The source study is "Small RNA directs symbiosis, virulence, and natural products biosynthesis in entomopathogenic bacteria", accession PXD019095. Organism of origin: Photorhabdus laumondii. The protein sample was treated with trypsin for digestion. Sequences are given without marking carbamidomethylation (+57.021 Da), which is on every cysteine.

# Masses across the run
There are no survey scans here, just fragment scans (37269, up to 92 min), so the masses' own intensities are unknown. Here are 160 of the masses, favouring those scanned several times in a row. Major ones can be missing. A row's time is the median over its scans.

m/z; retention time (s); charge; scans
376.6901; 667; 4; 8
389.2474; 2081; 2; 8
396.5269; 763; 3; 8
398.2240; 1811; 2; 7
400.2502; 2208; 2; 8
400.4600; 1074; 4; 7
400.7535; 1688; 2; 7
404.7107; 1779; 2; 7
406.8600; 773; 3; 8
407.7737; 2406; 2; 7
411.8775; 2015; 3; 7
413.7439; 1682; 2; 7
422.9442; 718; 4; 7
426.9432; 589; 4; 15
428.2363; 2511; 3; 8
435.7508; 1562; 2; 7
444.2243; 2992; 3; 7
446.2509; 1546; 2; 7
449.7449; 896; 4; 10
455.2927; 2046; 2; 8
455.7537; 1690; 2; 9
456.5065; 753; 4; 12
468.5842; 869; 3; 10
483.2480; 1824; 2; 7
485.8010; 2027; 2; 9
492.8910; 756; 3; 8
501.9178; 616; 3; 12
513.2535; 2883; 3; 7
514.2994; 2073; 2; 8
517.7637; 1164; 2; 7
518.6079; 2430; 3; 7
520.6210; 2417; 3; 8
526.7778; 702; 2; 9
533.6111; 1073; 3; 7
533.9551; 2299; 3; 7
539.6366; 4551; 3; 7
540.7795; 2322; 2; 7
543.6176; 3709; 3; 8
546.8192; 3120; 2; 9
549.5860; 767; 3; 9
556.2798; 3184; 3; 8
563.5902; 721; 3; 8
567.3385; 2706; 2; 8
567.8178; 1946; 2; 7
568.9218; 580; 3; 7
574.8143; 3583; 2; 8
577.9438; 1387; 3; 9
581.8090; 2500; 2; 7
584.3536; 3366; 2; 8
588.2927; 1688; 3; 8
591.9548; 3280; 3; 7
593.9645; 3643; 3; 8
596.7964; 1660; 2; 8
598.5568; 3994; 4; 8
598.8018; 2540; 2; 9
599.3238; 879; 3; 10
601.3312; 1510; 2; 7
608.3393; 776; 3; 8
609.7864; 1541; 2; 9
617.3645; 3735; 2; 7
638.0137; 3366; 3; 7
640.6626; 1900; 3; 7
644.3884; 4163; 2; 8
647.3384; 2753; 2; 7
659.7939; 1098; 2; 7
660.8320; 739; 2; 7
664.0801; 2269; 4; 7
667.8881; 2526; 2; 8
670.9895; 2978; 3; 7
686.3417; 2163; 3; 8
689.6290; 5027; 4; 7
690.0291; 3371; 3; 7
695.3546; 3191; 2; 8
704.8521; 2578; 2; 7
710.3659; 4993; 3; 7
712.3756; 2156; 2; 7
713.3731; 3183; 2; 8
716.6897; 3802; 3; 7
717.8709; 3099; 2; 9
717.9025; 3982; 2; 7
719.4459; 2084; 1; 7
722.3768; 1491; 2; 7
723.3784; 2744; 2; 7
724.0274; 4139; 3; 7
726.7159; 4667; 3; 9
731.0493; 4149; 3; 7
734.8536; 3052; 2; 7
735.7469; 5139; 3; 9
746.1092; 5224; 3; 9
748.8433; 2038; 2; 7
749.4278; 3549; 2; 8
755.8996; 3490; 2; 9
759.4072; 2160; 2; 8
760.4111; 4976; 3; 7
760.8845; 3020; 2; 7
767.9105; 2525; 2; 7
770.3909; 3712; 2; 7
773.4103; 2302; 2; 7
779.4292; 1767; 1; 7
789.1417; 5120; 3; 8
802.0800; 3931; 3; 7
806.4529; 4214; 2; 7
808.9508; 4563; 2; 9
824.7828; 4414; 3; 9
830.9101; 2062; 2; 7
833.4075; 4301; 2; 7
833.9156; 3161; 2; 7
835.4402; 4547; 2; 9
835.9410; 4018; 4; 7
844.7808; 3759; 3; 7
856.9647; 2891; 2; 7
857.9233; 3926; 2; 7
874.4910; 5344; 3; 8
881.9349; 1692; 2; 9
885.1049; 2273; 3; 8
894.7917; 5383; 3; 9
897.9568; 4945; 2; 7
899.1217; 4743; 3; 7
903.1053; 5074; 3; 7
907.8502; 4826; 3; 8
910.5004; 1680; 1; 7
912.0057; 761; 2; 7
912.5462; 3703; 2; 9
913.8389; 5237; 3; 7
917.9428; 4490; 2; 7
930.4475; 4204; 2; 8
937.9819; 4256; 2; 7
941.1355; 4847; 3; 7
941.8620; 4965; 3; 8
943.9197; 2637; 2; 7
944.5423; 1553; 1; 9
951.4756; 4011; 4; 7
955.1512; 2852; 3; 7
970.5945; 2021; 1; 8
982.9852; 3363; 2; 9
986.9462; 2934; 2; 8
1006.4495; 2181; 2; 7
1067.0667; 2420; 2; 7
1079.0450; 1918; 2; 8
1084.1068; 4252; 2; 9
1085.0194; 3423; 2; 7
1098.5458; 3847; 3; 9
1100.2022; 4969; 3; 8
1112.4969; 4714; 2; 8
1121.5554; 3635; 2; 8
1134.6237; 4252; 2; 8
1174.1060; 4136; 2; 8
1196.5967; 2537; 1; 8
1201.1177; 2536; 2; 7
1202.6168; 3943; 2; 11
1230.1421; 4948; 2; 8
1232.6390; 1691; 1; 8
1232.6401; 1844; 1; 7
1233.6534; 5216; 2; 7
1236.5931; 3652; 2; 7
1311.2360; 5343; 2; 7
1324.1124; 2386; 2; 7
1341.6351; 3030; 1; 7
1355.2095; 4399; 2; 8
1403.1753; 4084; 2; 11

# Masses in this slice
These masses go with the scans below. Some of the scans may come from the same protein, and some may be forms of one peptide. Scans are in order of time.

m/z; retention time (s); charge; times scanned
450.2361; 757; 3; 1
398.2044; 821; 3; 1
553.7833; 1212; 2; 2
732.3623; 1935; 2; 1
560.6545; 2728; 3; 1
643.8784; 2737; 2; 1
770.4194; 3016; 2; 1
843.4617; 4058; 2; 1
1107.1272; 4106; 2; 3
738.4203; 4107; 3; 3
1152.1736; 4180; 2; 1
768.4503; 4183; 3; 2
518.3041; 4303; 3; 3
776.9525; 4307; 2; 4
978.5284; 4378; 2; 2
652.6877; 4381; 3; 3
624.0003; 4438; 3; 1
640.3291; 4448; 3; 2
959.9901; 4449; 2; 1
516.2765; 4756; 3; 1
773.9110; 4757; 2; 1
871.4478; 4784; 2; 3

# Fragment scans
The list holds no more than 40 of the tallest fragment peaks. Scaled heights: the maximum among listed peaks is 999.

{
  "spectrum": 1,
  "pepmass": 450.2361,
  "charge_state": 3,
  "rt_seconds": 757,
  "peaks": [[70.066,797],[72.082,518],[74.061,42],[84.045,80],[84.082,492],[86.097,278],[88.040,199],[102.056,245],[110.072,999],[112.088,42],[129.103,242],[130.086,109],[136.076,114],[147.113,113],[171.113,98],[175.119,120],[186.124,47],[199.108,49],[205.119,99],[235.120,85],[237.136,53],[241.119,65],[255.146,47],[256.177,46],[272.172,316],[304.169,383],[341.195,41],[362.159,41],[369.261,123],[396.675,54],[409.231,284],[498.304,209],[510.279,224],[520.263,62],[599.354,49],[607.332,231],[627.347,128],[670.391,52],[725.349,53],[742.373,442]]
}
What it could be:
1) RVIEEDPTHPR (near certain, 99%)
Source protein: DNA-binding dual transcriptional regulator OmpR (ompR, A0A6L9JPL0)
Peaks accounted for:
70.066 imm(P)
72.082 imm(V)
74.061 imm(T)
84.045 imm(E-H2O)
86.097 imm(L/I)
88.040 imm(D)
102.056 imm(E)
110.072 imm(H)
112.088 imm(R-NH3)
171.113 internal-PT-CO
175.119 y1+
199.108 internal-PT
205.119 y3++
235.120 internal-HP
255.146 y2-NH3+
256.177 b2+
272.172 y2+
304.169 y5++
369.261 b3+
409.231 y3+
498.304 b4+
510.279 y4+
599.354 a5+
607.332 y5+
627.347 b5+
725.349 b6-NH3+
742.373 b6+

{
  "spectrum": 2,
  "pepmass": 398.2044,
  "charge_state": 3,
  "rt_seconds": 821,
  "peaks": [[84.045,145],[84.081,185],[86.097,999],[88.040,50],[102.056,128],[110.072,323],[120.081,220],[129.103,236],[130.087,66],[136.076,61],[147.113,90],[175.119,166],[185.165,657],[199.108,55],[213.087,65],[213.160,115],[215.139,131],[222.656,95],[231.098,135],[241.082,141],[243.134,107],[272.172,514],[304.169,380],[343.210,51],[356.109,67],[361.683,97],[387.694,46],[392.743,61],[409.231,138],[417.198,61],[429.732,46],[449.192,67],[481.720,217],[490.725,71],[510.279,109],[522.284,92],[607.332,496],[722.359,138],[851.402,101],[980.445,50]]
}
Against scan 1, the neutral mass is about 156.10 Da lighter. Recurring here: that scan's y1+, y2+, y3+, y4+, y5+ and y5++. Moved by the same mass: scan 1's b3+ to 213.160 (b2+ here).
What it could be:
1) VIEEDPTHPR (near certain, 99%)
Source protein: DNA-binding dual transcriptional regulator OmpR (ompR, A0A6L9JPL0)
Peaks accounted for:
84.045 imm(E-H2O)
86.097 imm(L/I)
88.040 imm(D)
102.056 imm(E)
110.072 imm(H)
175.119 y1+
185.165 a2+
199.108 internal-PT
213.087 internal-DP
213.160 b2+
215.139 internal-IE-CO
243.134 internal-IE
272.172 y2+
304.169 y5++
361.683 y6++
409.231 y3+
417.198 y7-H2O++
481.720 y8-H2O++
490.725 y8++
510.279 y4+
607.332 y5+
722.359 y6+
851.402 y7+
980.445 y8+

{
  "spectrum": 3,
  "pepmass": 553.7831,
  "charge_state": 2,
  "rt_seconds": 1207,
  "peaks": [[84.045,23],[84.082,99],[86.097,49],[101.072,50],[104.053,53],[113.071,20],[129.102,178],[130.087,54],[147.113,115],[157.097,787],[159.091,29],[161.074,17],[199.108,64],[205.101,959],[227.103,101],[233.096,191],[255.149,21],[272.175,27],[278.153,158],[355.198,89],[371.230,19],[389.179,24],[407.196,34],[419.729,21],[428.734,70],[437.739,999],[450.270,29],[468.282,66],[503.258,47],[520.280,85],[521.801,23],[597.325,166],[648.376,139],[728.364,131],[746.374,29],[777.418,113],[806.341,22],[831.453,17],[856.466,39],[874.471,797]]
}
What it could be:
1) TMPEKLEMK (near certain, 99%)
Source protein: Large ribosomal subunit protein bL33 (rpmG, Q7MY30)
Peaks accounted for:
84.045 imm(E-H2O)
84.082 imm(K-NH3)
86.097 imm(L/I)
104.053 imm(M)
129.102 y1-H2O+
130.087 y1-NH3+
147.113 y1+
199.108 internal-PE-CO
205.101 a2+
227.103 internal-PE
233.096 b2+
278.153 y2+
355.198 internal-PEK
371.230 internal-EKL
389.179 y3-H2O+
407.196 y3+
428.734 y7-H2O++
437.739 y7++
468.282 internal-PEKL
503.258 y8++
520.280 y4+
597.325 internal-PEKLE
648.376 y5+
728.364 internal-PEKLEM
777.418 y6+
856.466 y7-H2O+
874.471 y7+

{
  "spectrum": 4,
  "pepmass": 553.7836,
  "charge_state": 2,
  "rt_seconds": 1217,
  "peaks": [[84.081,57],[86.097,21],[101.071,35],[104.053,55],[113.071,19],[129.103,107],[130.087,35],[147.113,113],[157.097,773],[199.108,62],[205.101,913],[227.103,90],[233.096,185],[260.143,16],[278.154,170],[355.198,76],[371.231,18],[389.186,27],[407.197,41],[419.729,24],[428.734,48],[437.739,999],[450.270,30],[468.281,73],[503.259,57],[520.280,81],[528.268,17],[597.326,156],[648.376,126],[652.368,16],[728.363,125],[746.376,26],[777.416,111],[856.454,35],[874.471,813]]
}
Same precursor as scan 3 and at about the same time. The peaks in common include scan 3's y2+, y3+, y4+, y5+, y6+, y7+, y7++ and y8++.
What it could be:
1) TMPEKLEMK (near certain, 99%)
Source protein: Large ribosomal subunit protein bL33 (rpmG, Q7MY30)
Peaks accounted for:
84.081 imm(K-NH3)
86.097 imm(L/I)
104.053 imm(M)
129.103 y1-H2O+
130.087 y1-NH3+
147.113 y1+
199.108 internal-PE-CO
205.101 a2+
227.103 internal-PE
233.096 b2+
260.143 y2-H2O+
278.154 y2+
355.198 internal-PEK
371.231 internal-EKL
389.186 y3-H2O+
407.197 y3+
428.734 y7-H2O++
437.739 y7++
468.281 internal-PEKL
503.259 y8++
520.280 y4+
597.326 internal-PEKLE
648.376 y5+
728.363 internal-PEKLEM
777.416 y6+
856.454 y7-H2O+
874.471 y7+

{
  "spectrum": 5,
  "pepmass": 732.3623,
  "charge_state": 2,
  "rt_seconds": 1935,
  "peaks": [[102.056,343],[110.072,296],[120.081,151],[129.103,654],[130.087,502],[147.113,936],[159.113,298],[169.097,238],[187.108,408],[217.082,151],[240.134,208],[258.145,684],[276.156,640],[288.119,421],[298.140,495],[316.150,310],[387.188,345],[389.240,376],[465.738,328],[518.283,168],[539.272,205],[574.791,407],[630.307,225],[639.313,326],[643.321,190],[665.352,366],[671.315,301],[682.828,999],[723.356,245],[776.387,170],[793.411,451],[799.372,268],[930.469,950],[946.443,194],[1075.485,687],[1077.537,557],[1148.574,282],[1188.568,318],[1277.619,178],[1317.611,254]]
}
What it could be:
1) VSEAFHQFEIEK (near certain, 99%)
Source protein: DUF4810 domain-containing protein (GPY51_09300, A0A6L9JI22)
Peaks accounted for:
102.056 imm(E)
110.072 imm(H)
120.081 imm(F)
129.103 y1-H2O+
130.087 y1-NH3+
147.113 y1+
159.113 a2+
169.097 b2-H2O+
187.108 b2+
217.082 internal-SE
258.145 y2-H2O+
276.156 y2+
288.119 internal-SEA
298.140 b3-H2O+
316.150 b3+
387.188 b4+
389.240 y3+
465.738 y7++
518.283 y4+
539.272 y8++
574.791 y9++
630.307 y10-H2O++
639.313 y10++
643.321 a6+
665.352 y5+
671.315 b6+
682.828 y11++
723.356 precursor-H2O++
776.387 y6-NH3+
793.411 y6+
799.372 b7+
930.469 y7+
946.443 b8+
1075.485 b9+
1077.537 y8+
1148.574 y9+
1188.568 b10+
1277.619 y10+
1317.611 b11+

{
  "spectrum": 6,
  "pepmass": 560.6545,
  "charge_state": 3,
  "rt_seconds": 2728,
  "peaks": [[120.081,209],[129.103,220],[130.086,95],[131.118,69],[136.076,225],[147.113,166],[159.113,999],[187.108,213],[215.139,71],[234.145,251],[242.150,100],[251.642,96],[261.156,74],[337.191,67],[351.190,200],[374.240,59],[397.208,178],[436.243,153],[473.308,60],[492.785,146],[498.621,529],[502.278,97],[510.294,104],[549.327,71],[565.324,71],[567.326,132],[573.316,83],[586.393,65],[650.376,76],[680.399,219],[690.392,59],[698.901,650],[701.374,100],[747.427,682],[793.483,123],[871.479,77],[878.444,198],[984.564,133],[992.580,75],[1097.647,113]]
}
What it could be:
1) SVPPGLHAQIGLLYSK (near certain, 99%)
Source protein: DUF4810 domain-containing protein (GPY51_09300, A0A6L9JI22)
Peaks accounted for:
129.103 y1-H2O+
130.086 y1-NH3+
136.076 imm(Y)
147.113 y1+
159.113 a2+
187.108 b2+
234.145 y2+
242.150 internal-QI
397.208 y3+
498.621 y14+++
502.278 internal-PPGLH
510.294 y4+
565.324 y10++
573.316 internal-PPGLHA
650.376 y12++
680.399 y6+
690.392 y13-NH3++
698.901 y13++
747.427 y14++
793.483 y7+
992.580 y9+

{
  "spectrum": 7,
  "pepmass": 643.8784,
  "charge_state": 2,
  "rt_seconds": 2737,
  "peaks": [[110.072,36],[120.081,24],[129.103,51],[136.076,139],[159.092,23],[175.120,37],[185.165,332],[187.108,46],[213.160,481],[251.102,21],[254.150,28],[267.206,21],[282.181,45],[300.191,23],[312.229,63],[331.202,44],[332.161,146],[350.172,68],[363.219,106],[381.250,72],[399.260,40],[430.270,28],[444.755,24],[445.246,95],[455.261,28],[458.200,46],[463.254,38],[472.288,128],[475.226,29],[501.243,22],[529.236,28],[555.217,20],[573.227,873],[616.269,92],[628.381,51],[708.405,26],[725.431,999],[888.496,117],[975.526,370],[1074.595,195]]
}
What it could be:
1) VLVSYPGVPLSR (near certain, 99%)
Source protein: DNA-binding dual transcriptional regulator OmpR (ompR, A0A6L9JPL0)
Peaks accounted for:
136.076 imm(Y)
175.120 y1+
185.165 a2+
187.108 internal-VS
213.160 b2+
251.102 internal-SY
254.150 internal-PGV
282.181 internal-LVS-H2O
300.191 internal-LVS
312.229 b3+
332.161 internal-VSY-H2O
350.172 internal-VSY
363.219 y7++
381.250 b4-H2O+
399.260 b4+
444.755 y8++
455.261 y4-NH3+
463.254 internal-LVSY
472.288 y4+
628.381 y6+
708.405 y7-NH3+
725.431 y7+
888.496 y8+
975.526 y9+
1074.595 y10+

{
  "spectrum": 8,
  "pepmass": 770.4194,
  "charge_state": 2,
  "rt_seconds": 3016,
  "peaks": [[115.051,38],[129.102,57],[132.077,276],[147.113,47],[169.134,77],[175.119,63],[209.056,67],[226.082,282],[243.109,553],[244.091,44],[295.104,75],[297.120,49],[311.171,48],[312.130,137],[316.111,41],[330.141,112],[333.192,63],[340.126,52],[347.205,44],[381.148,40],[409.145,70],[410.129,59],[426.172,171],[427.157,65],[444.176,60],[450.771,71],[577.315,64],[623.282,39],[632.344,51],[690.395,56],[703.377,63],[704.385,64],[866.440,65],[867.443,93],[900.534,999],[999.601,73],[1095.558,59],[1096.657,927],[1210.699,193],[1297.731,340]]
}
What it could be:
1) NQSNPVPIIMVTAR (near certain, 99%)
Source protein: DNA-binding dual transcriptional regulator OmpR (ompR, A0A6L9JPL0)
Peaks accounted for:
175.119 y1+
226.082 b2-NH3+
243.109 b2+
311.171 internal-NPV
312.130 b3-H2O+
330.141 b3+
347.205 y3+
426.172 b4-H2O+
427.157 b4-NH3+
450.771 y8++
577.315 y5+
623.282 b6-NH3+
690.395 y6+
900.534 y8+
999.601 y9+
1096.657 y10+
1210.699 y11+
1297.731 y12+
Likely interfering peptide: ENAEDIYAGIEWK (2+, m/z 769.36): y1+ 147.113, b2+ 244.091, y2+ 333.192, b4+ 444.176, y5+ 632.344, y6+ 703.377, y7+ 866.440

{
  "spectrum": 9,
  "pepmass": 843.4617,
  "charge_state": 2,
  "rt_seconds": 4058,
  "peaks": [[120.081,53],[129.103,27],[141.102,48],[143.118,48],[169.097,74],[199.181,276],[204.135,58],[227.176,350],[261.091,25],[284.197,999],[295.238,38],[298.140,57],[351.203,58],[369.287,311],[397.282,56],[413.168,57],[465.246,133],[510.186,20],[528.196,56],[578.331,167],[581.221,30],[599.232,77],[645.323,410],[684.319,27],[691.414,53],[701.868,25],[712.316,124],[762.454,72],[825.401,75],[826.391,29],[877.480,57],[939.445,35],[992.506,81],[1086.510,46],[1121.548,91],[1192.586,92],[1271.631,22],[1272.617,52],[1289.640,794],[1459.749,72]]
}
What it could be:
1) LLGLPAEDDAIINFGK (near certain, 99%)
Source protein: DNA-binding dual transcriptional regulator OmpR (ompR, A0A6L9JPL0)
Peaks accounted for:
120.081 imm(F)
129.103 y1-H2O+
141.102 internal-PA-CO
169.097 internal-PA
199.181 a2+
204.135 y2+
227.176 b2+
284.197 b3+
298.140 internal-PAE
351.203 y3+
369.287 a4+
397.282 b4+
413.168 internal-PAED
465.246 y4+
528.196 internal-PAEDD
578.331 y5+
599.232 internal-PAEDDA
645.323 y12++
691.414 y6+
701.868 y13++
762.454 y7+
877.480 y8+
992.506 y9+
1121.548 y10+
1192.586 y11+
1271.631 y12-H2O+
1272.617 y12-NH3+
1289.640 y12+
1459.749 y14+

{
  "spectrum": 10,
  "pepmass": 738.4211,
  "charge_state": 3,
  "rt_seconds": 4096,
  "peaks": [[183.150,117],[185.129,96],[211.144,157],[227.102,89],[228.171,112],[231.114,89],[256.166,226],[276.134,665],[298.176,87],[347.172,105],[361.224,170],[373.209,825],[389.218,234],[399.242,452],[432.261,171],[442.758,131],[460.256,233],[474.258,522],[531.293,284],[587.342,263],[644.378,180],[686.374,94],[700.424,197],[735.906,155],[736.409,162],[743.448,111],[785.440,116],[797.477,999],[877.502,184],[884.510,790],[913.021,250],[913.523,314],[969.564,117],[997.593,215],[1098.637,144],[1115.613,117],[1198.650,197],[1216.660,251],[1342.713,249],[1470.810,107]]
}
What it could be:
1) AGFLAAIVKDETISPLITPEK (near certain, 99%)
Source protein: Aconitate hydratase B (acnB, A0A6L9JHQ3)
Peaks accounted for:
183.150 internal-PL-CO
185.129 internal-LA
211.144 internal-PL
227.102 internal-PE
228.171 internal-VK
256.166 internal-LAA
276.134 b3+
298.176 internal-ISP
361.224 a4+
373.209 y3+
389.218 b4+
399.242 y7++
432.261 a5+
442.758 y8++
460.256 b5+
474.258 y4+
531.293 b6+
587.342 y5+
644.378 b7+
700.424 y6+
735.906 y13++
736.409 y13++ M+1
743.448 b8+
785.440 y14++
797.477 y7+
877.502 y16++
884.510 y8+
913.021 y17++
913.523 y17++ M+1
997.593 y9+
1098.637 y10+
1115.613 b11+
1198.650 b12-H2O+
1216.660 b12+
1342.713 y12+
1470.810 y13+

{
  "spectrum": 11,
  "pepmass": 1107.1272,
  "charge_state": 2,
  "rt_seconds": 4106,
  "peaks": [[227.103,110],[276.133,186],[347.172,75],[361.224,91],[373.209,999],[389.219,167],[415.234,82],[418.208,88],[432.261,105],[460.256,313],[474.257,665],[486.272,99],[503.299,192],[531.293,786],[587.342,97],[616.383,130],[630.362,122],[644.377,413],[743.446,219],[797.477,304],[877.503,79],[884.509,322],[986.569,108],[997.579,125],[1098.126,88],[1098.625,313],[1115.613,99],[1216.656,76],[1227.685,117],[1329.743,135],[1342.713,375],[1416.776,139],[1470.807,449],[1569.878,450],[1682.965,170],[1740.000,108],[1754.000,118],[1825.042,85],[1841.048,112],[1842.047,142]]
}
Same neutral mass as scan 10, in a different charge state and at about the same time. Shared peaks include that scan's y3+, y4+, y5+, y7+, y8+, y12+, y13+ and y16++.
What it could be:
1) AGFLAAIVKDETISPLITPEK (near certain, 99%)
Source protein: Aconitate hydratase B (acnB, A0A6L9JHQ3)
Peaks accounted for:
227.103 internal-PE
276.133 b3+
361.224 a4+
373.209 y3+
389.219 b4+
432.261 a5+
460.256 b5+
474.257 y4+
503.299 a6+
531.293 b6+
587.342 y5+
616.383 a7+
644.377 b7+
743.446 b8+
797.477 y7+
877.503 y16++
884.509 y8+
986.569 b10+
1098.126 precursor-H2O++
1115.613 b11+
1216.656 b12+
1227.685 y11+
1329.743 b13+
1342.713 y12+
1416.776 b14+
1470.807 y13+
1569.878 y14+
1682.965 y15+
1740.000 b17+
1754.000 y16+
1825.042 y17+
1841.048 b18+
1842.047 b18+ M+1

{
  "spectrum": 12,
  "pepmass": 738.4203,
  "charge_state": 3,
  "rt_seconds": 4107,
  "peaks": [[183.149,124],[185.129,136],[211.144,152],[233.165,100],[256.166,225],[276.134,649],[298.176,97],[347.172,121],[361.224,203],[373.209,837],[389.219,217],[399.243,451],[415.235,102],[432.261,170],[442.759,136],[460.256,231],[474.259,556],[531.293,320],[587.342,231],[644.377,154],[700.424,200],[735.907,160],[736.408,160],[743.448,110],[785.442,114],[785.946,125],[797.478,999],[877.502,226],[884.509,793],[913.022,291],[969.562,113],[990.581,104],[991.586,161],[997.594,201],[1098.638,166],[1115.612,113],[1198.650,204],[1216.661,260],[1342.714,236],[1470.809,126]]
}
Same neutral mass as scan 11, in a different charge state and at about the same time. Recurring here: that scan's y3+, y4+, y5+, y7+, y8+, y12+, y13+ and y16++.
What it could be:
1) AGFLAAIVKDETISPLITPEK (near certain, 99%)
Source protein: Aconitate hydratase B (acnB, A0A6L9JHQ3)
Peaks accounted for:
183.149 internal-PL-CO
185.129 internal-LA
211.144 internal-PL
256.166 internal-LAA
276.134 b3+
298.176 internal-ISP
361.224 a4+
373.209 y3+
389.219 b4+
399.243 y7++
432.261 a5+
442.759 y8++
460.256 b5+
474.259 y4+
531.293 b6+
587.342 y5+
644.377 b7+
700.424 y6+
735.907 y13++
736.408 y13++ M+1
743.448 b8+
785.442 y14++
785.946 y14++ M+1
797.478 y7+
877.502 y16++
884.509 y8+
913.022 y17++
969.562 b19++
997.594 y9+
1098.638 y10+
1115.612 b11+
1198.650 b12-H2O+
1216.661 b12+
1342.714 y12+
1470.809 y13+

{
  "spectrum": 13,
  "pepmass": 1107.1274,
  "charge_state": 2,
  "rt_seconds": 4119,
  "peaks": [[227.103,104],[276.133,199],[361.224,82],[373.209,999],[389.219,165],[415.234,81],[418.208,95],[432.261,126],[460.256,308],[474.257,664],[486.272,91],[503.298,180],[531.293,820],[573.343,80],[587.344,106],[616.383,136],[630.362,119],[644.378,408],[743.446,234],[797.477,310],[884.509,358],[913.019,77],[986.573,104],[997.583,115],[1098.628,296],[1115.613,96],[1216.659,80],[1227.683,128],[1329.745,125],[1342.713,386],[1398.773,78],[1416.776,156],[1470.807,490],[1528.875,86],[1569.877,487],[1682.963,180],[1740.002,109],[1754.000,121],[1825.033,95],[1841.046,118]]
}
Same precursor as scan 11 and at about the same time. Shared peaks include that scan's y8+, y11+, y12+, y13+, y14+, y15+, y16+ and y17+.
What it could be:
1) AGFLAAIVKDETISPLITPEK (near certain, 99%)
Source protein: Aconitate hydratase B (acnB, A0A6L9JHQ3)
Peaks accounted for:
227.103 internal-PE
276.133 b3+
361.224 a4+
373.209 y3+
389.219 b4+
432.261 a5+
460.256 b5+
474.257 y4+
503.298 a6+
531.293 b6+
587.344 y5+
616.383 a7+
644.378 b7+
743.446 b8+
797.477 y7+
884.509 y8+
913.019 y17++
986.573 b10+
1115.613 b11+
1216.659 b12+
1227.683 y11+
1329.745 b13+
1342.713 y12+
1398.773 b14-H2O+
1416.776 b14+
1470.807 y13+
1569.877 y14+
1682.963 y15+
1740.002 b17+
1754.000 y16+
1825.033 y17+
1841.046 b18+

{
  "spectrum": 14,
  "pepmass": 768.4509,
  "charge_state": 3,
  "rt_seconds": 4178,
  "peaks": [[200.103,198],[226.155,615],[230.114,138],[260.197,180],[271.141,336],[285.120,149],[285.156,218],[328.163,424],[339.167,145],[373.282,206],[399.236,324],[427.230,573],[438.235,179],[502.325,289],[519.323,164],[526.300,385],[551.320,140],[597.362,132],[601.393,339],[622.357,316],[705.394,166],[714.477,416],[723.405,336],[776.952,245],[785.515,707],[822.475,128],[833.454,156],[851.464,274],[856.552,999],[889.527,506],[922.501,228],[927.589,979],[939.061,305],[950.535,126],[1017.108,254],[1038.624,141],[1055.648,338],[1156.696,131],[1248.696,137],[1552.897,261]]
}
What it could be:
1) AAQGVVPKPLDATQAAALVELLK (near certain, 99%)
Source protein: Aconitate hydratase B (acnB, A0A6L9JHQ3)
Peaks accounted for:
200.103 internal-AQ
226.155 internal-PK
230.114 internal-TQ
260.197 y2+
271.141 b3+
285.156 internal-QGV
328.163 b4+
373.282 y3+
399.236 a5+
427.230 b5+
502.325 y4+
519.323 y10-H2O++
526.300 b6+
551.320 internal-PKPLD
601.393 y5+
622.357 internal-PKPLDA
714.477 y6+
776.952 y15++
785.515 y7+
856.552 y8+
889.527 y17++
927.589 y9+
939.061 y18++
1017.108 y20++
1038.624 y10-NH3+
1055.648 y10+
1156.696 y11+
1248.696 b13+
1552.897 y15+

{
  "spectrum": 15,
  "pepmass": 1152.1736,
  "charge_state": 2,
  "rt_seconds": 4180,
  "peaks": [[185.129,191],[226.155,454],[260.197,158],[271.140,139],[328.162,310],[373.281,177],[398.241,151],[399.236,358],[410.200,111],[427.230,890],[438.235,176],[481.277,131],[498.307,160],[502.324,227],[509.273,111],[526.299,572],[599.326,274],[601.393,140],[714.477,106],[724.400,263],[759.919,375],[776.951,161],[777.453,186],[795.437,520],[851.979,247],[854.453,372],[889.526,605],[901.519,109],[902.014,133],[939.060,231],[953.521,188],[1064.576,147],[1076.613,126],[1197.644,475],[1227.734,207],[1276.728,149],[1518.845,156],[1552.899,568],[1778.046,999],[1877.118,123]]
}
The same neutral mass as scan 14, at another charge and at about the same time. Recurring here: scan 14's y3+, y4+, y5+, y6+, y15+, y15++, y17++ and y18++.
What it could be:
1) AAQGVVPKPLDATQAAALVELLK (near certain, 99%)
Source protein: Aconitate hydratase B (acnB, A0A6L9JHQ3)
Peaks accounted for:
185.129 internal-AL
226.155 internal-PK
260.197 y2+
271.140 b3+
328.162 b4+
373.281 y3+
399.236 a5+
410.200 b5-NH3+
427.230 b5+
498.307 a6+
502.324 y4+
509.273 b6-NH3+
526.299 b6+
601.393 y5+
714.477 y6+
724.400 b15++
759.919 b16++
776.951 y15++
777.453 y15++ M+1
795.437 b17++
851.979 b18++
889.526 y17++
901.519 b19++
902.014 b19++ M+1
939.060 y18++
1076.613 b11+
1227.734 y12+
1552.899 y15+
1778.046 y17+
1877.118 y18+

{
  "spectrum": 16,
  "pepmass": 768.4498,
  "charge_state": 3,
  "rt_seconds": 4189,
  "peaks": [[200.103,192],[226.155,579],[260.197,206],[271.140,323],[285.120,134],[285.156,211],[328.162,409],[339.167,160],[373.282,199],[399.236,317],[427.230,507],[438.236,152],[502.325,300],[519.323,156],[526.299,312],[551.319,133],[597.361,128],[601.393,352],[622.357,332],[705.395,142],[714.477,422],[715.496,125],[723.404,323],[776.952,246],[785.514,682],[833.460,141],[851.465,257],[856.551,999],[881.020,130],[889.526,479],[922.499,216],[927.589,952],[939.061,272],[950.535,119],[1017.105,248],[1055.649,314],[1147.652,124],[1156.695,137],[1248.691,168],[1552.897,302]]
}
Same precursor as scan 14 and at about the same time. Recurring here: scan 14's y9+, y10+, y11+, y15+, y15++, y17++, y18++ and y20++.
What it could be:
1) AAQGVVPKPLDATQAAALVELLK (near certain, 99%)
Source protein: Aconitate hydratase B (acnB, A0A6L9JHQ3)
Peaks accounted for:
200.103 internal-AQ
226.155 internal-PK
260.197 y2+
271.140 b3+
285.156 internal-QGV
328.162 b4+
373.282 y3+
399.236 a5+
427.230 b5+
502.325 y4+
519.323 y10-H2O++
526.299 b6+
551.319 internal-PKPLD
601.393 y5+
622.357 internal-PKPLDA
714.477 y6+
776.952 y15++
785.514 y7+
856.551 y8+
881.020 y17-NH3++
889.526 y17++
927.589 y9+
939.061 y18++
1017.105 y20++
1055.649 y10+
1147.652 b12+
1156.695 y11+
1248.691 b13+
1552.897 y15+

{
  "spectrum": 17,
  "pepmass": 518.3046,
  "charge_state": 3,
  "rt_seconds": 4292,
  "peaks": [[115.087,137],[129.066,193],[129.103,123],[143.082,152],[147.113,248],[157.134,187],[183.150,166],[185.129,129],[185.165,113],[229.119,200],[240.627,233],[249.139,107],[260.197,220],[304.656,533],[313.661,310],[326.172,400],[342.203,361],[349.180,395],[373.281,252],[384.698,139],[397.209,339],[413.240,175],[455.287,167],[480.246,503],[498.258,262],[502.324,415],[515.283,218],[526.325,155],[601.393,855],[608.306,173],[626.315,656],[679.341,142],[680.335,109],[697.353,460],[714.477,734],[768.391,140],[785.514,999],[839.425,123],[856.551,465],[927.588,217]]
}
Against scan 16, this peptide measures about 750.44 Da lighter. Shared peaks include that scan's y2+, y3+, y4+, y5+, y6+, y7+, y8+ and y9+. Shifted by that mass: that scan's b12+ to 397.209 (b4+ here), b13+ to 498.258 (b5+ here).
What it could be:
1) PLDATQAAALVELLK (near certain, 99%)
Source protein: Aconitate hydratase B (acnB, A0A6L9JHQ3)
Peaks accounted for:
115.087 internal-AA-CO
129.103 y1-H2O+
143.082 internal-AA
147.113 y1+
157.134 internal-AL-CO
183.150 a2+
185.129 internal-AL
229.119 internal-LD
260.197 y2+
326.172 b3+
342.203 internal-LVE
373.281 y3+
397.209 b4+
413.240 internal-ALVE
455.287 internal-LVEL
480.246 b5-H2O+
498.258 b5+
502.324 y4+
601.393 y5+
608.306 b6-H2O+
626.315 b6+
679.341 b7-H2O+
680.335 b7-H2O+ M+1
697.353 b7+
714.477 y6+
768.391 b8+
785.514 y7+
839.425 b9+
856.551 y8+
927.588 y9+

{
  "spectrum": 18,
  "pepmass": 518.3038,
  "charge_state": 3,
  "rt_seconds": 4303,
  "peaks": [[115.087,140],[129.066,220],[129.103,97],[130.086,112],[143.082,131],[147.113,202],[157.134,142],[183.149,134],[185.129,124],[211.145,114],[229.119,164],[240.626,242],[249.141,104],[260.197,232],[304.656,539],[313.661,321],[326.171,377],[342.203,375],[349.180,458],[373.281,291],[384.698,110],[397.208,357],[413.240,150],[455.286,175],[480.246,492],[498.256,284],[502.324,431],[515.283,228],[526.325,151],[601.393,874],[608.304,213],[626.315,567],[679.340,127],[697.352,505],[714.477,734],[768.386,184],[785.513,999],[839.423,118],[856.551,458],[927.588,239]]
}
Same precursor as scan 17 and at about the same time. Shared peaks include scan 17's y2+, y3+, y4+, y5+, y6+, y7+, y8+ and y9+.
What it could be:
1) PLDATQAAALVELLK (near certain, 99%)
Source protein: Aconitate hydratase B (acnB, A0A6L9JHQ3)
Peaks accounted for:
115.087 internal-AA-CO
129.103 y1-H2O+
130.086 y1-NH3+
143.082 internal-AA
147.113 y1+
157.134 internal-AL-CO
183.149 a2+
185.129 internal-AL
211.145 b2+
229.119 internal-LD
260.197 y2+
326.171 b3+
342.203 internal-LVE
373.281 y3+
397.208 b4+
413.240 internal-ALVE
455.286 internal-LVEL
480.246 b5-H2O+
498.256 b5+
502.324 y4+
601.393 y5+
608.304 b6-H2O+
626.315 b6+
679.340 b7-H2O+
697.352 b7+
714.477 y6+
768.386 b8+
785.513 y7+
839.423 b9+
856.551 y8+
927.588 y9+

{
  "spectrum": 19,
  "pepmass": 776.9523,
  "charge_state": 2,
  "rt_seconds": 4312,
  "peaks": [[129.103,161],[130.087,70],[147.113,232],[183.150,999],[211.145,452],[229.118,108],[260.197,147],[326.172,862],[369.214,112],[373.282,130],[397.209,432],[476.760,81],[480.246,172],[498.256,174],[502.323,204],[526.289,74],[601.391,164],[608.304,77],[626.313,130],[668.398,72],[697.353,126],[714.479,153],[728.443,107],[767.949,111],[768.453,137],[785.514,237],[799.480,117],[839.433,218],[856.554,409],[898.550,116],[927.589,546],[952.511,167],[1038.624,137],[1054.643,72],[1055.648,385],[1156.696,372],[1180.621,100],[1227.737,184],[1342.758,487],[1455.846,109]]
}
The same neutral mass as scan 18, at another charge and at about the same time. Shared peaks include scan 18's y2+, y3+, y4+, y5+, y6+, y7+, y8+ and y9+.
What it could be:
1) PLDATQAAALVELLK (near certain, 99%)
Source protein: Aconitate hydratase B (acnB, A0A6L9JHQ3)
Peaks accounted for:
129.103 y1-H2O+
130.087 y1-NH3+
147.113 y1+
183.150 a2+
211.145 b2+
229.118 internal-LD
260.197 y2+
326.172 b3+
369.214 a4+
373.282 y3+
397.209 b4+
480.246 b5-H2O+
498.256 b5+
502.323 y4+
601.391 y5+
608.304 b6-H2O+
626.313 b6+
697.353 b7+
714.479 y6+
767.949 precursor-H2O++
768.453 precursor-H2O++ M+1
785.514 y7+
839.433 b9+
856.554 y8+
927.589 y9+
952.511 b10+
1038.624 y10-NH3+
1055.648 y10+
1156.696 y11+
1180.621 b12+
1227.737 y12+
1342.758 y13+
1455.846 y14+

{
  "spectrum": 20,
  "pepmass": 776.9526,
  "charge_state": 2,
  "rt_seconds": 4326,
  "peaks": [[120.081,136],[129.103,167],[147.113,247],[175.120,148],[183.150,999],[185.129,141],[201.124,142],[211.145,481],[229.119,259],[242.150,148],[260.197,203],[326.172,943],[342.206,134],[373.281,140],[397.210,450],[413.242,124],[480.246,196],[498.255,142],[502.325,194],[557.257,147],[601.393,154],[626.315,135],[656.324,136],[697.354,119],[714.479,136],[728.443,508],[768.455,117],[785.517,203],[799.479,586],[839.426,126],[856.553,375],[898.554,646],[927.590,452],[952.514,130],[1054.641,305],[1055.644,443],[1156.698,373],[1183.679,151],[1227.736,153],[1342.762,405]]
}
Same precursor as scan 19 and at about the same time. Shared peaks include that scan's y6+, y7+, y8+, y9+, y10+, y11+, y12+ and y13+.
What it could be:
1) PLDATQAAALVELLK (near certain, 99%)
Source protein: Aconitate hydratase B (acnB, A0A6L9JHQ3)
Peaks accounted for:
129.103 y1-H2O+
147.113 y1+
183.150 a2+
185.129 internal-AL
201.124 internal-LD-CO
211.145 b2+
229.119 internal-LD
260.197 y2+
326.172 b3+
342.206 internal-LVE
373.281 y3+
397.210 b4+
413.242 internal-ALVE
480.246 b5-H2O+
498.255 b5+
502.325 y4+
601.393 y5+
626.315 b6+
697.354 b7+
714.479 y6+
785.517 y7+
839.426 b9+
856.553 y8+
927.590 y9+
952.514 b10+
1055.644 y10+
1156.698 y11+
1227.736 y12+
1342.762 y13+

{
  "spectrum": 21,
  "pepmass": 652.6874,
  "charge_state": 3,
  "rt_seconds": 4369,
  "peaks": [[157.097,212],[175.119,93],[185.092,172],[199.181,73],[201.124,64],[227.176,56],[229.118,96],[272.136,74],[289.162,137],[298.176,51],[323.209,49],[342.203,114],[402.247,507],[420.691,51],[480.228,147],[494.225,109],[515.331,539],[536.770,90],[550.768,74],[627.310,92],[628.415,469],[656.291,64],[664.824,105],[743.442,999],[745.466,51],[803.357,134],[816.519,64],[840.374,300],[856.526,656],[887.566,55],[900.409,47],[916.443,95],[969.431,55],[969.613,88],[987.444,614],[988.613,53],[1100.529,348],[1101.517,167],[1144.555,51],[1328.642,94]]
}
What it could be:
1) SPPKGEEDFLLDLLINR (near certain, 99%)
Source protein: Aconitate hydratase B (acnB, A0A6L9JHQ3)
Peaks accounted for:
157.097 a2+
175.119 y1+
185.092 b2+
199.181 internal-LL-CO
201.124 internal-LD-CO
227.176 internal-LL
229.118 internal-LD
272.136 y2-NH3+
289.162 y2+
323.209 internal-PPK
342.203 internal-LLD
402.247 y3+
420.691 b8++
494.225 b9++
515.331 y4+
550.768 b10++
628.415 y5+
656.291 internal-PKGEED
664.824 b12++
743.442 y6+
840.374 b8+
856.526 y7+
969.431 b9-H2O+
969.613 y8+
987.444 b9+
1100.529 b10+
1101.517 b10+ M+1
1328.642 b12+

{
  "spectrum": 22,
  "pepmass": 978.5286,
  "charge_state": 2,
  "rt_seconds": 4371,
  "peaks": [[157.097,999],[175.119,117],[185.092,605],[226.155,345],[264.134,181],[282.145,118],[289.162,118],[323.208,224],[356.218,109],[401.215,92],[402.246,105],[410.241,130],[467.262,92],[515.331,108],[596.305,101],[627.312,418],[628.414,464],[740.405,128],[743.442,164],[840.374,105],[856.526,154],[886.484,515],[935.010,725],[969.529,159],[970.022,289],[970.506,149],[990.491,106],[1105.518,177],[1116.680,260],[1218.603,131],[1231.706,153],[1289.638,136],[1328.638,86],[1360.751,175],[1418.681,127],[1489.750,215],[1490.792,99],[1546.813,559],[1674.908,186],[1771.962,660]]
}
The same neutral mass as scan 21, in a different charge state and at about the same time. The peaks in common include that scan's b12+, y1+, y2+, y3+, y4+, y5+, y6+ and y7+.
What it could be:
1) SPPKGEEDFLLDLLINR (near certain, 99%)
Source protein: Aconitate hydratase B (acnB, A0A6L9JHQ3)
Peaks accounted for:
157.097 a2+
175.119 y1+
185.092 b2+
226.155 internal-PK
264.134 b3-H2O+
282.145 b3+
289.162 y2+
323.208 internal-PPK
402.246 y3+
410.241 b4+
467.262 b5+
515.331 y4+
596.305 b6+
628.414 y5+
743.442 y6+
840.374 b8+
856.526 y7+
886.484 y15++
935.010 y16++
969.529 precursor-H2O++
970.022 precursor-NH3++
1116.680 y9+
1231.706 y10+
1328.638 b12+
1360.751 y11+
1546.813 y13+
1674.908 y14+
1771.962 y15+
Likely interfering peptide: IIELAEALDSYIPEPER (2+, m/z 979.51): b3+ 356.218, y3+ 401.215, y5+ 627.312, y6+ 740.405, y8+ 990.491, y9+ 1105.518, y10+ 1218.603, y11+ 1289.638, y12+ 1418.681

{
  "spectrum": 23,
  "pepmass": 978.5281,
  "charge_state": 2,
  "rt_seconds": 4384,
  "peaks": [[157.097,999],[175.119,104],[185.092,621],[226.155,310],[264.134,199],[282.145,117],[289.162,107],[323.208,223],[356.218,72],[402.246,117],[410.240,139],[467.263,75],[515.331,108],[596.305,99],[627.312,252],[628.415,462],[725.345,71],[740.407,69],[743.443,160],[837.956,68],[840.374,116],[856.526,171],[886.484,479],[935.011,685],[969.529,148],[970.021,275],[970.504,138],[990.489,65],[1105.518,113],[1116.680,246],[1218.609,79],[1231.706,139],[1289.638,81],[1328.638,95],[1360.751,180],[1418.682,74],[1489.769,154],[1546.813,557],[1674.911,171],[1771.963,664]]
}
Same precursor as scan 22 and at about the same time. The peaks in common include that scan's y9+, y10+, y11+, y13+, y14+, y15+, y15++ and y16++.
What it could be:
1) SPPKGEEDFLLDLLINR (near certain, 99%)
Source protein: Aconitate hydratase B (acnB, A0A6L9JHQ3)
Peaks accounted for:
157.097 a2+
175.119 y1+
185.092 b2+
226.155 internal-PK
264.134 b3-H2O+
282.145 b3+
289.162 y2+
323.208 internal-PPK
402.246 y3+
410.240 b4+
467.263 b5+
515.331 y4+
596.305 b6+
628.415 y5+
725.345 b7+
743.443 y6+
837.956 y14++
840.374 b8+
856.526 y7+
886.484 y15++
935.011 y16++
969.529 precursor-H2O++
970.021 precursor-NH3++
1116.680 y9+
1231.706 y10+
1328.638 b12+
1360.751 y11+
1546.813 y13+
1674.911 y14+
1771.963 y15+
Likely interfering peptide: IIELAEALDSYIPEPER (2+, m/z 979.51): b3+ 356.218, y5+ 627.312, y8+ 990.489, y9+ 1105.518, y10+ 1218.609, y11+ 1289.638, y12+ 1418.682

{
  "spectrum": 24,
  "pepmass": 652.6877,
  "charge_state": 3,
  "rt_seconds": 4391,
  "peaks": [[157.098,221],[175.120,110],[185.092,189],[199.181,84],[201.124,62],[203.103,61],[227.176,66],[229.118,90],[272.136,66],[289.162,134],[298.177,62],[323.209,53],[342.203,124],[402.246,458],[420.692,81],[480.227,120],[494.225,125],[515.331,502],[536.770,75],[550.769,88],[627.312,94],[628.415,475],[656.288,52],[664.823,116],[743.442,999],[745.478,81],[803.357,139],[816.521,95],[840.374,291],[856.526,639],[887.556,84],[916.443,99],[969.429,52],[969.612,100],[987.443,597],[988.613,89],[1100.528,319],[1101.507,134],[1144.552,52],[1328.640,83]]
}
Same neutral mass as scan 23, in a different charge state and at about the same time. Shared peaks include scan 23's b12+, y1+, y2+, y3+, y4+, y5+, y6+ and y7+.
What it could be:
1) SPPKGEEDFLLDLLINR (near certain, 99%)
Source protein: Aconitate hydratase B (acnB, A0A6L9JHQ3)
Peaks accounted for:
157.098 a2+
175.120 y1+
185.092 b2+
199.181 internal-LL-CO
201.124 internal-LD-CO
227.176 internal-LL
229.118 internal-LD
272.136 y2-NH3+
289.162 y2+
323.209 internal-PPK
342.203 internal-LLD
402.246 y3+
420.692 b8++
494.225 b9++
515.331 y4+
550.769 b10++
628.415 y5+
656.288 internal-PKGEED
664.823 b12++
743.442 y6+
840.374 b8+
856.526 y7+
969.429 b9-H2O+
969.612 y8+
987.443 b9+
1100.528 b10+
1328.640 b12+

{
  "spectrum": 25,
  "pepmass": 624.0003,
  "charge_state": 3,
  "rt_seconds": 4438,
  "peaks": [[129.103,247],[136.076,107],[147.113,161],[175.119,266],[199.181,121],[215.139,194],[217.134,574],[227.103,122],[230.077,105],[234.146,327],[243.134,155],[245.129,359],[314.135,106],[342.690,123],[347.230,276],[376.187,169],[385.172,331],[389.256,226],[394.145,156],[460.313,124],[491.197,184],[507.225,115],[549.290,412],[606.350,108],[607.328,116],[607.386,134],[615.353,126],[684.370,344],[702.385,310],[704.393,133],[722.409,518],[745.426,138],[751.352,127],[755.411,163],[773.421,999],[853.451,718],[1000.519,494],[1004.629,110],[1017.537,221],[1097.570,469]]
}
What it could be:
1) KLFPESAPFMDFLLSK (near certain, 99%)
Source protein: DUF4810 domain-containing protein (GPY51_09300, A0A6L9JI22)
Peaks accounted for:
129.103 y1-H2O+
147.113 y1+
217.134 internal-FP-CO
227.103 internal-PE
234.146 y2+
245.129 internal-FP
314.135 internal-PES
342.690 b6-H2O++
347.230 y3+
376.187 internal-DFL
385.172 internal-PESA
389.256 b3+
394.145 internal-FMD
460.313 y4+
491.197 internal-PFMD
507.225 internal-MDFL
549.290 y9++
607.386 y5+
615.353 b5+
684.370 b6-H2O+
702.385 b6+
704.393 y6-H2O+
722.409 y6+
745.426 a7+
751.352 internal-PFMDFL
755.411 b7-H2O+
773.421 b7+
853.451 y7+
1000.519 y8+
1017.537 b9+
1097.570 y9+

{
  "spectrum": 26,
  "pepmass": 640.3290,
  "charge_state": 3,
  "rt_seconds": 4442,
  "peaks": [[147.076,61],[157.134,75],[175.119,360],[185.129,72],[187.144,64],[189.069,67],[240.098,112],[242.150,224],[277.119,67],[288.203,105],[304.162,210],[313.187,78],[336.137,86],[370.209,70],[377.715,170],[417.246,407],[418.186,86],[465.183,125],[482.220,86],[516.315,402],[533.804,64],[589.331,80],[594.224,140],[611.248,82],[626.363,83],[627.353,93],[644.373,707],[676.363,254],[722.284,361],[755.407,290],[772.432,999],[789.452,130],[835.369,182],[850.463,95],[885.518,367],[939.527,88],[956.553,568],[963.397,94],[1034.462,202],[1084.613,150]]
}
What it could be:
1) MGFEEQLQALQQVIER (near certain, 99%)
Source protein: DUF4810 domain-containing protein (GPY51_09300, A0A6L9JI22)
Peaks accounted for:
157.134 internal-AL-CO
175.119 y1+
185.129 internal-AL
189.069 b2+
242.150 internal-QL
277.119 internal-FE
304.162 y2+
313.187 internal-LQA
336.137 b3+
370.209 internal-QLQ
377.715 y6-H2O++
417.246 y3+
465.183 b4+
516.315 y4+
533.804 y9-H2O++
594.224 b5+
626.363 y5-H2O+
627.353 y5-NH3+
644.373 y5+
722.284 b6+
755.407 y6-NH3+
772.432 y6+
835.369 b7+
885.518 y7+
939.527 y8-NH3+
956.553 y8+
1034.462 b9+
1084.613 y9+

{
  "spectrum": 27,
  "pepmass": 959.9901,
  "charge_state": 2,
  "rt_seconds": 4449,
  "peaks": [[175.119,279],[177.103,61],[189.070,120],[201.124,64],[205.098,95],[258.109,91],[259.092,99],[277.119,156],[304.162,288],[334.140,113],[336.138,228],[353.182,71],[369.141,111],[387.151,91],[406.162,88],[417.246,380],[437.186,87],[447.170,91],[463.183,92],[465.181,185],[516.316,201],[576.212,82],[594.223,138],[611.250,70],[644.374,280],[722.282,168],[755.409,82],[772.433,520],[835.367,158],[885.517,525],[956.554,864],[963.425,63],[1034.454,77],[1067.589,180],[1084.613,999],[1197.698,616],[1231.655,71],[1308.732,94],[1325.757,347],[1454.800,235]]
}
Same neutral mass as scan 26, at another charge and at about the same time. The peaks in common include scan 26's y2+, y3+, y4+, y5+, y6+, y7+, y8+ and y9+.
What it could be:
1) MGFEEQLQALQQVIER (near certain, 99%)
Source protein: DUF4810 domain-containing protein (GPY51_09300, A0A6L9JI22)
Peaks accounted for:
175.119 y1+
177.103 internal-GF-CO
189.070 b2+
205.098 internal-GF
258.109 internal-EQ
259.092 internal-EE
277.119 internal-FE
304.162 y2+
334.140 internal-GFE
336.138 b3+
369.141 internal-EEQ-H2O
387.151 internal-EEQ
406.162 internal-FEE
417.246 y3+
437.186 a4+
447.170 b4-H2O+
463.183 internal-GFEE
465.181 b4+
516.316 y4+
576.212 b5-H2O+
594.223 b5+
644.374 y5+
722.282 b6+
755.409 y6-NH3+
772.433 y6+
835.367 b7+
885.517 y7+
956.554 y8+
963.425 b8+
1034.454 b9+
1067.589 y9-NH3+
1084.613 y9+
1197.698 y10+
1308.732 y11-NH3+
1325.757 y11+
1454.800 y12+

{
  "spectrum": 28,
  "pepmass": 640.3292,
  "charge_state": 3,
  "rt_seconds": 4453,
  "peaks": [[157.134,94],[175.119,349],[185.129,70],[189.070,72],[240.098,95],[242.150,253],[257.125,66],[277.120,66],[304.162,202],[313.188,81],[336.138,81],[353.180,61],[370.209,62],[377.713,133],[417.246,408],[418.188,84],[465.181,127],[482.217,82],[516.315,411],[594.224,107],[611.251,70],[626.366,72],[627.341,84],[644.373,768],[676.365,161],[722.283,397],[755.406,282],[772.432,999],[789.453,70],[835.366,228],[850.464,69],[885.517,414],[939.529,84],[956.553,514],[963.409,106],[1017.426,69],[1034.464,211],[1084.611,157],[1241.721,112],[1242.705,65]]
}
Same neutral mass as scan 27, at another charge and at about the same time. Recurring here: scan 27's y2+, y3+, y4+, y5+, y6+, y7+, y8+ and y9+.
What it could be:
1) MGFEEQLQALQQVIER (near certain, 99%)
Source protein: DUF4810 domain-containing protein (GPY51_09300, A0A6L9JI22)
Peaks accounted for:
157.134 internal-AL-CO
175.119 y1+
185.129 internal-AL
189.070 b2+
242.150 internal-QL
257.125 internal-QQ
277.120 internal-FE
304.162 y2+
313.188 internal-LQA
336.138 b3+
370.209 internal-QLQ
377.713 y6-H2O++
417.246 y3+
465.181 b4+
516.315 y4+
594.224 b5+
626.366 y5-H2O+
627.341 y5-NH3+
644.373 y5+
722.283 b6+
755.406 y6-NH3+
772.432 y6+
835.366 b7+
885.517 y7+
939.529 y8-NH3+
956.553 y8+
1034.464 b9+
1084.611 y9+

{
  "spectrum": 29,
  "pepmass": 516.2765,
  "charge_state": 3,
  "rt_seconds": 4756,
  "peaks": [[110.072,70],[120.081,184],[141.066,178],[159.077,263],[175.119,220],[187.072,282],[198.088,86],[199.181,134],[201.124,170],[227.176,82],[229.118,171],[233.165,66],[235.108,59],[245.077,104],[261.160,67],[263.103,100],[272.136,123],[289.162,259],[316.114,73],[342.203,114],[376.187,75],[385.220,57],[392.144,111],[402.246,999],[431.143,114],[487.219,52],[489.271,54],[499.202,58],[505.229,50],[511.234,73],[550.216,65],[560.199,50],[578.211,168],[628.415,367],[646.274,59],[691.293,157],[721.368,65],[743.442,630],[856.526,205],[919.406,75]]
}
Relative to scan 21, this peptide measures about 409.23 Da lighter. Shared peaks include scan 21's y1+, y2+, y3+, y5+, y6+ and y7+. Shifted by that mass: scan 21's b8+ to 431.143 (b4+ here), b9+ to 578.211 (b5+ here), b10+ to 691.293 (b6+ here), b12+ to 919.406 (b8+ here).
What it could be:
1) GEEDFLLDLLINR (near certain, 99%)
Source protein: Aconitate hydratase B (acnB, A0A6L9JHQ3)
Peaks accounted for:
120.081 imm(F)
159.077 a2+
175.119 y1+
187.072 b2+
199.181 internal-LL-CO
201.124 internal-LD-CO
227.176 internal-LL
229.118 internal-LD
233.165 internal-FL-CO
235.108 internal-DF-CO
245.077 internal-ED
261.160 internal-FL
263.103 internal-DF
272.136 y2-NH3+
289.162 y2+
316.114 b3+
342.203 internal-LLD
376.187 internal-DFL
385.220 y3-NH3+
392.144 internal-EDF
402.246 y3+
431.143 b4+
489.271 internal-DFLL
505.229 internal-EDFL
550.216 a5+
560.199 b5-H2O+
578.211 b5+
628.415 y5+
691.293 b6+
743.442 y6+
856.526 y7+
919.406 b8+

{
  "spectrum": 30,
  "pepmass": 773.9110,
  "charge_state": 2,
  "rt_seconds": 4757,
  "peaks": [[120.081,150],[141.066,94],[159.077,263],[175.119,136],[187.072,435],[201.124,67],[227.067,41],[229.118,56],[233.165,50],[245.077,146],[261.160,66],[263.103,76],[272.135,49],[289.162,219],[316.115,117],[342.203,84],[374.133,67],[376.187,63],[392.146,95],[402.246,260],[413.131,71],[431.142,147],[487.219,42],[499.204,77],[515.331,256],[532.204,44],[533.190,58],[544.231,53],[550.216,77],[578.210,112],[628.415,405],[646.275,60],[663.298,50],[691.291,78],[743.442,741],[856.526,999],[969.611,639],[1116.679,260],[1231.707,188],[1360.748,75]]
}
The same neutral mass as scan 29, in a different charge state and at about the same time. The peaks in common include scan 29's b5+, b6+, y1+, y2+, y3+, y5+, y6+ and y7+.
What it could be:
1) GEEDFLLDLLINR (near certain, 99%)
Source protein: Aconitate hydratase B (acnB, A0A6L9JHQ3)
Peaks accounted for:
120.081 imm(F)
159.077 a2+
175.119 y1+
187.072 b2+
201.124 internal-LD-CO
227.067 internal-ED-H2O
229.118 internal-LD
233.165 internal-FL-CO
245.077 internal-ED
261.160 internal-FL
263.103 internal-DF
272.135 y2-NH3+
289.162 y2+
316.115 b3+
342.203 internal-LLD
374.133 internal-EDF-H2O
376.187 internal-DFL
392.146 internal-EDF
402.246 y3+
413.131 b4-H2O+
431.142 b4+
515.331 y4+
550.216 a5+
578.210 b5+
628.415 y5+
663.298 a6+
691.291 b6+
743.442 y6+
856.526 y7+
969.611 y8+
1116.679 y9+
1231.707 y10+
1360.748 y11+

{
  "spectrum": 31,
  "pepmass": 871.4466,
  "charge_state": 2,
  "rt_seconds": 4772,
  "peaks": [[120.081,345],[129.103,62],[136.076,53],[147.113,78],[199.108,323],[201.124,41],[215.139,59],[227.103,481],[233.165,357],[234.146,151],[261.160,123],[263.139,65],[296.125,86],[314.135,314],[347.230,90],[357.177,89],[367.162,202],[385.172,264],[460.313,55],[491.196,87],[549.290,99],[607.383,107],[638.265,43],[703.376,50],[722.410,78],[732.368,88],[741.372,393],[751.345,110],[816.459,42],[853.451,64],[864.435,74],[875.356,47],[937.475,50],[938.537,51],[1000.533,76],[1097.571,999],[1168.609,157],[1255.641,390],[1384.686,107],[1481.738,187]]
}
Compared with scan 25, the neutral mass is about 128.10 Da lighter. Recurring here: scan 25's y2+, y3+, y4+, y5+, y6+, y7+, y9+ and y9++. Shifted by that mass: scan 25's b3+ to 261.160 (b2+ here).
What it could be:
1) LFPESAPFMDFLLSK (near certain, 99%)
Source protein: DUF4810 domain-containing protein (GPY51_09300, A0A6L9JI22)
Peaks accounted for:
120.081 imm(F)
129.103 y1-H2O+
147.113 y1+
199.108 internal-PE-CO
201.124 internal-LS
227.103 internal-PE
233.165 a2+
234.146 y2+
261.160 b2+
296.125 internal-PES-H2O
314.135 internal-PES
347.230 y3+
385.172 internal-PESA
460.313 y4+
491.196 internal-PFMD
549.290 y9++
607.383 y5+
638.265 internal-PFMDF
722.410 y6+
732.368 y13-H2O++
741.372 y13++
751.345 internal-PFMDFL
853.451 y7+
1097.571 y9+
1168.609 y10+
1255.641 y11+
1384.686 y12+
1481.738 y13+

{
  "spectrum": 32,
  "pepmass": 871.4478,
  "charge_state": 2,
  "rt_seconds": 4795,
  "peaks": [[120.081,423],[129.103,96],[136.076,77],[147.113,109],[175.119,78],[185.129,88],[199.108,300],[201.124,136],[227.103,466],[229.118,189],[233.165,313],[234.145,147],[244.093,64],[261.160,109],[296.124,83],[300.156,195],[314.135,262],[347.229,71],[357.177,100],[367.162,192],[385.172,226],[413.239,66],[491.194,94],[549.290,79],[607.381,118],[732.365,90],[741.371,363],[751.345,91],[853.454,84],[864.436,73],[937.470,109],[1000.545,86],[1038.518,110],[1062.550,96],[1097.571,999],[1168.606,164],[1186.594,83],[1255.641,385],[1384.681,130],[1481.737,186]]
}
Same precursor as scan 31 and at about the same time. Recurring here: that scan's y7+, y9+, y9++, y10+, y11+, y12+, y13+ and y13++.
What it could be:
1) LFPESAPFMDFLLSK (near certain, 99%)
Source protein: DUF4810 domain-containing protein (GPY51_09300, A0A6L9JI22)
Peaks accounted for:
120.081 imm(F)
129.103 y1-H2O+
147.113 y1+
199.108 internal-PE-CO
201.124 internal-LS
227.103 internal-PE
233.165 a2+
234.145 y2+
261.160 b2+
296.124 internal-PES-H2O
314.135 internal-PES
347.229 y3+
385.172 internal-PESA
491.194 internal-PFMD
549.290 y9++
607.381 y5+
732.365 y13-H2O++
741.371 y13++
751.345 internal-PFMDFL
853.454 y7+
1097.571 y9+
1168.606 y10+
1255.641 y11+
1384.681 y12+
1481.737 y13+

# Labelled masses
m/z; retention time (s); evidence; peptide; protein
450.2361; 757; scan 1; RVIEEDPTHPR; ompR
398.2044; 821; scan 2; VIEEDPTHPR; ompR
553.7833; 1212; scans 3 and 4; TMPEKLEMK; rpmG
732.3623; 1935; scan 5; VSEAFHQFEIEK; DUF4810 domain-containing protein (A0A6L9JI22)
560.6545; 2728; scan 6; SVPPGLHAQIGLLYSK; DUF4810 domain-containing protein (A0A6L9JI22)
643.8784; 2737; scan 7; VLVSYPGVPLSR; ompR
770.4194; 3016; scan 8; NQSNPVPIIMVTAR; ompR
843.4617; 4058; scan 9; LLGLPAEDDAIINFGK; ompR
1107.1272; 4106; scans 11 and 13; AGFLAAIVKDETISPLITPEK; acnB
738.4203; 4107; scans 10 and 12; AGFLAAIVKDETISPLITPEK; acnB
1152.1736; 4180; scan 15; AAQGVVPKPLDATQAAALVELLK; acnB
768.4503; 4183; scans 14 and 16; AAQGVVPKPLDATQAAALVELLK; acnB
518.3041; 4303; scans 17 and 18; PLDATQAAALVELLK; acnB
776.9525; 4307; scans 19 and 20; PLDATQAAALVELLK; acnB
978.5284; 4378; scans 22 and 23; SPPKGEEDFLLDLLINR; acnB
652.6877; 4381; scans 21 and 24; SPPKGEEDFLLDLLINR; acnB
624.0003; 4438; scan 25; KLFPESAPFMDFLLSK; DUF4810 domain-containing protein (A0A6L9JI22)
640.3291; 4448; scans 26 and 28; MGFEEQLQALQQVIER; DUF4810 domain-containing protein (A0A6L9JI22)
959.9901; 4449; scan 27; MGFEEQLQALQQVIER; DUF4810 domain-containing protein (A0A6L9JI22)
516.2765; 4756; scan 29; GEEDFLLDLLINR; acnB
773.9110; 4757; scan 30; GEEDFLLDLLINR; acnB
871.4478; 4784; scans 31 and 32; LFPESAPFMDFLLSK; DUF4810 domain-containing protein (A0A6L9JI22)

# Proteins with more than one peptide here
- Scans 1, 2, 7, 8 and 9: 5 peptides of DNA-binding dual transcriptional regulator OmpR (ompR, A0A6L9JPL0). These scans cover residues 74-87, 129-144, 173-184 and 212-222 of its 241 residues.
- Scans 5, 6, 25, 26, 27, 28, 31 and 32: 5 peptides of DUF4810 domain-containing protein (GPY51_09300, A0A6L9JI22). These scans cover residues 45-60, 67-82 and 86-113 of its 119 residues.
- Scans 10, 11, 12, 13, 14, 15, 16, 17, 18, 19, 20, 21, 22, 23, 24, 29 and 30: 5 peptides of Aconitate hydratase B (acnB, A0A6L9JHQ3). These scans cover residues 13-52 and 65-85 of its 865 residues.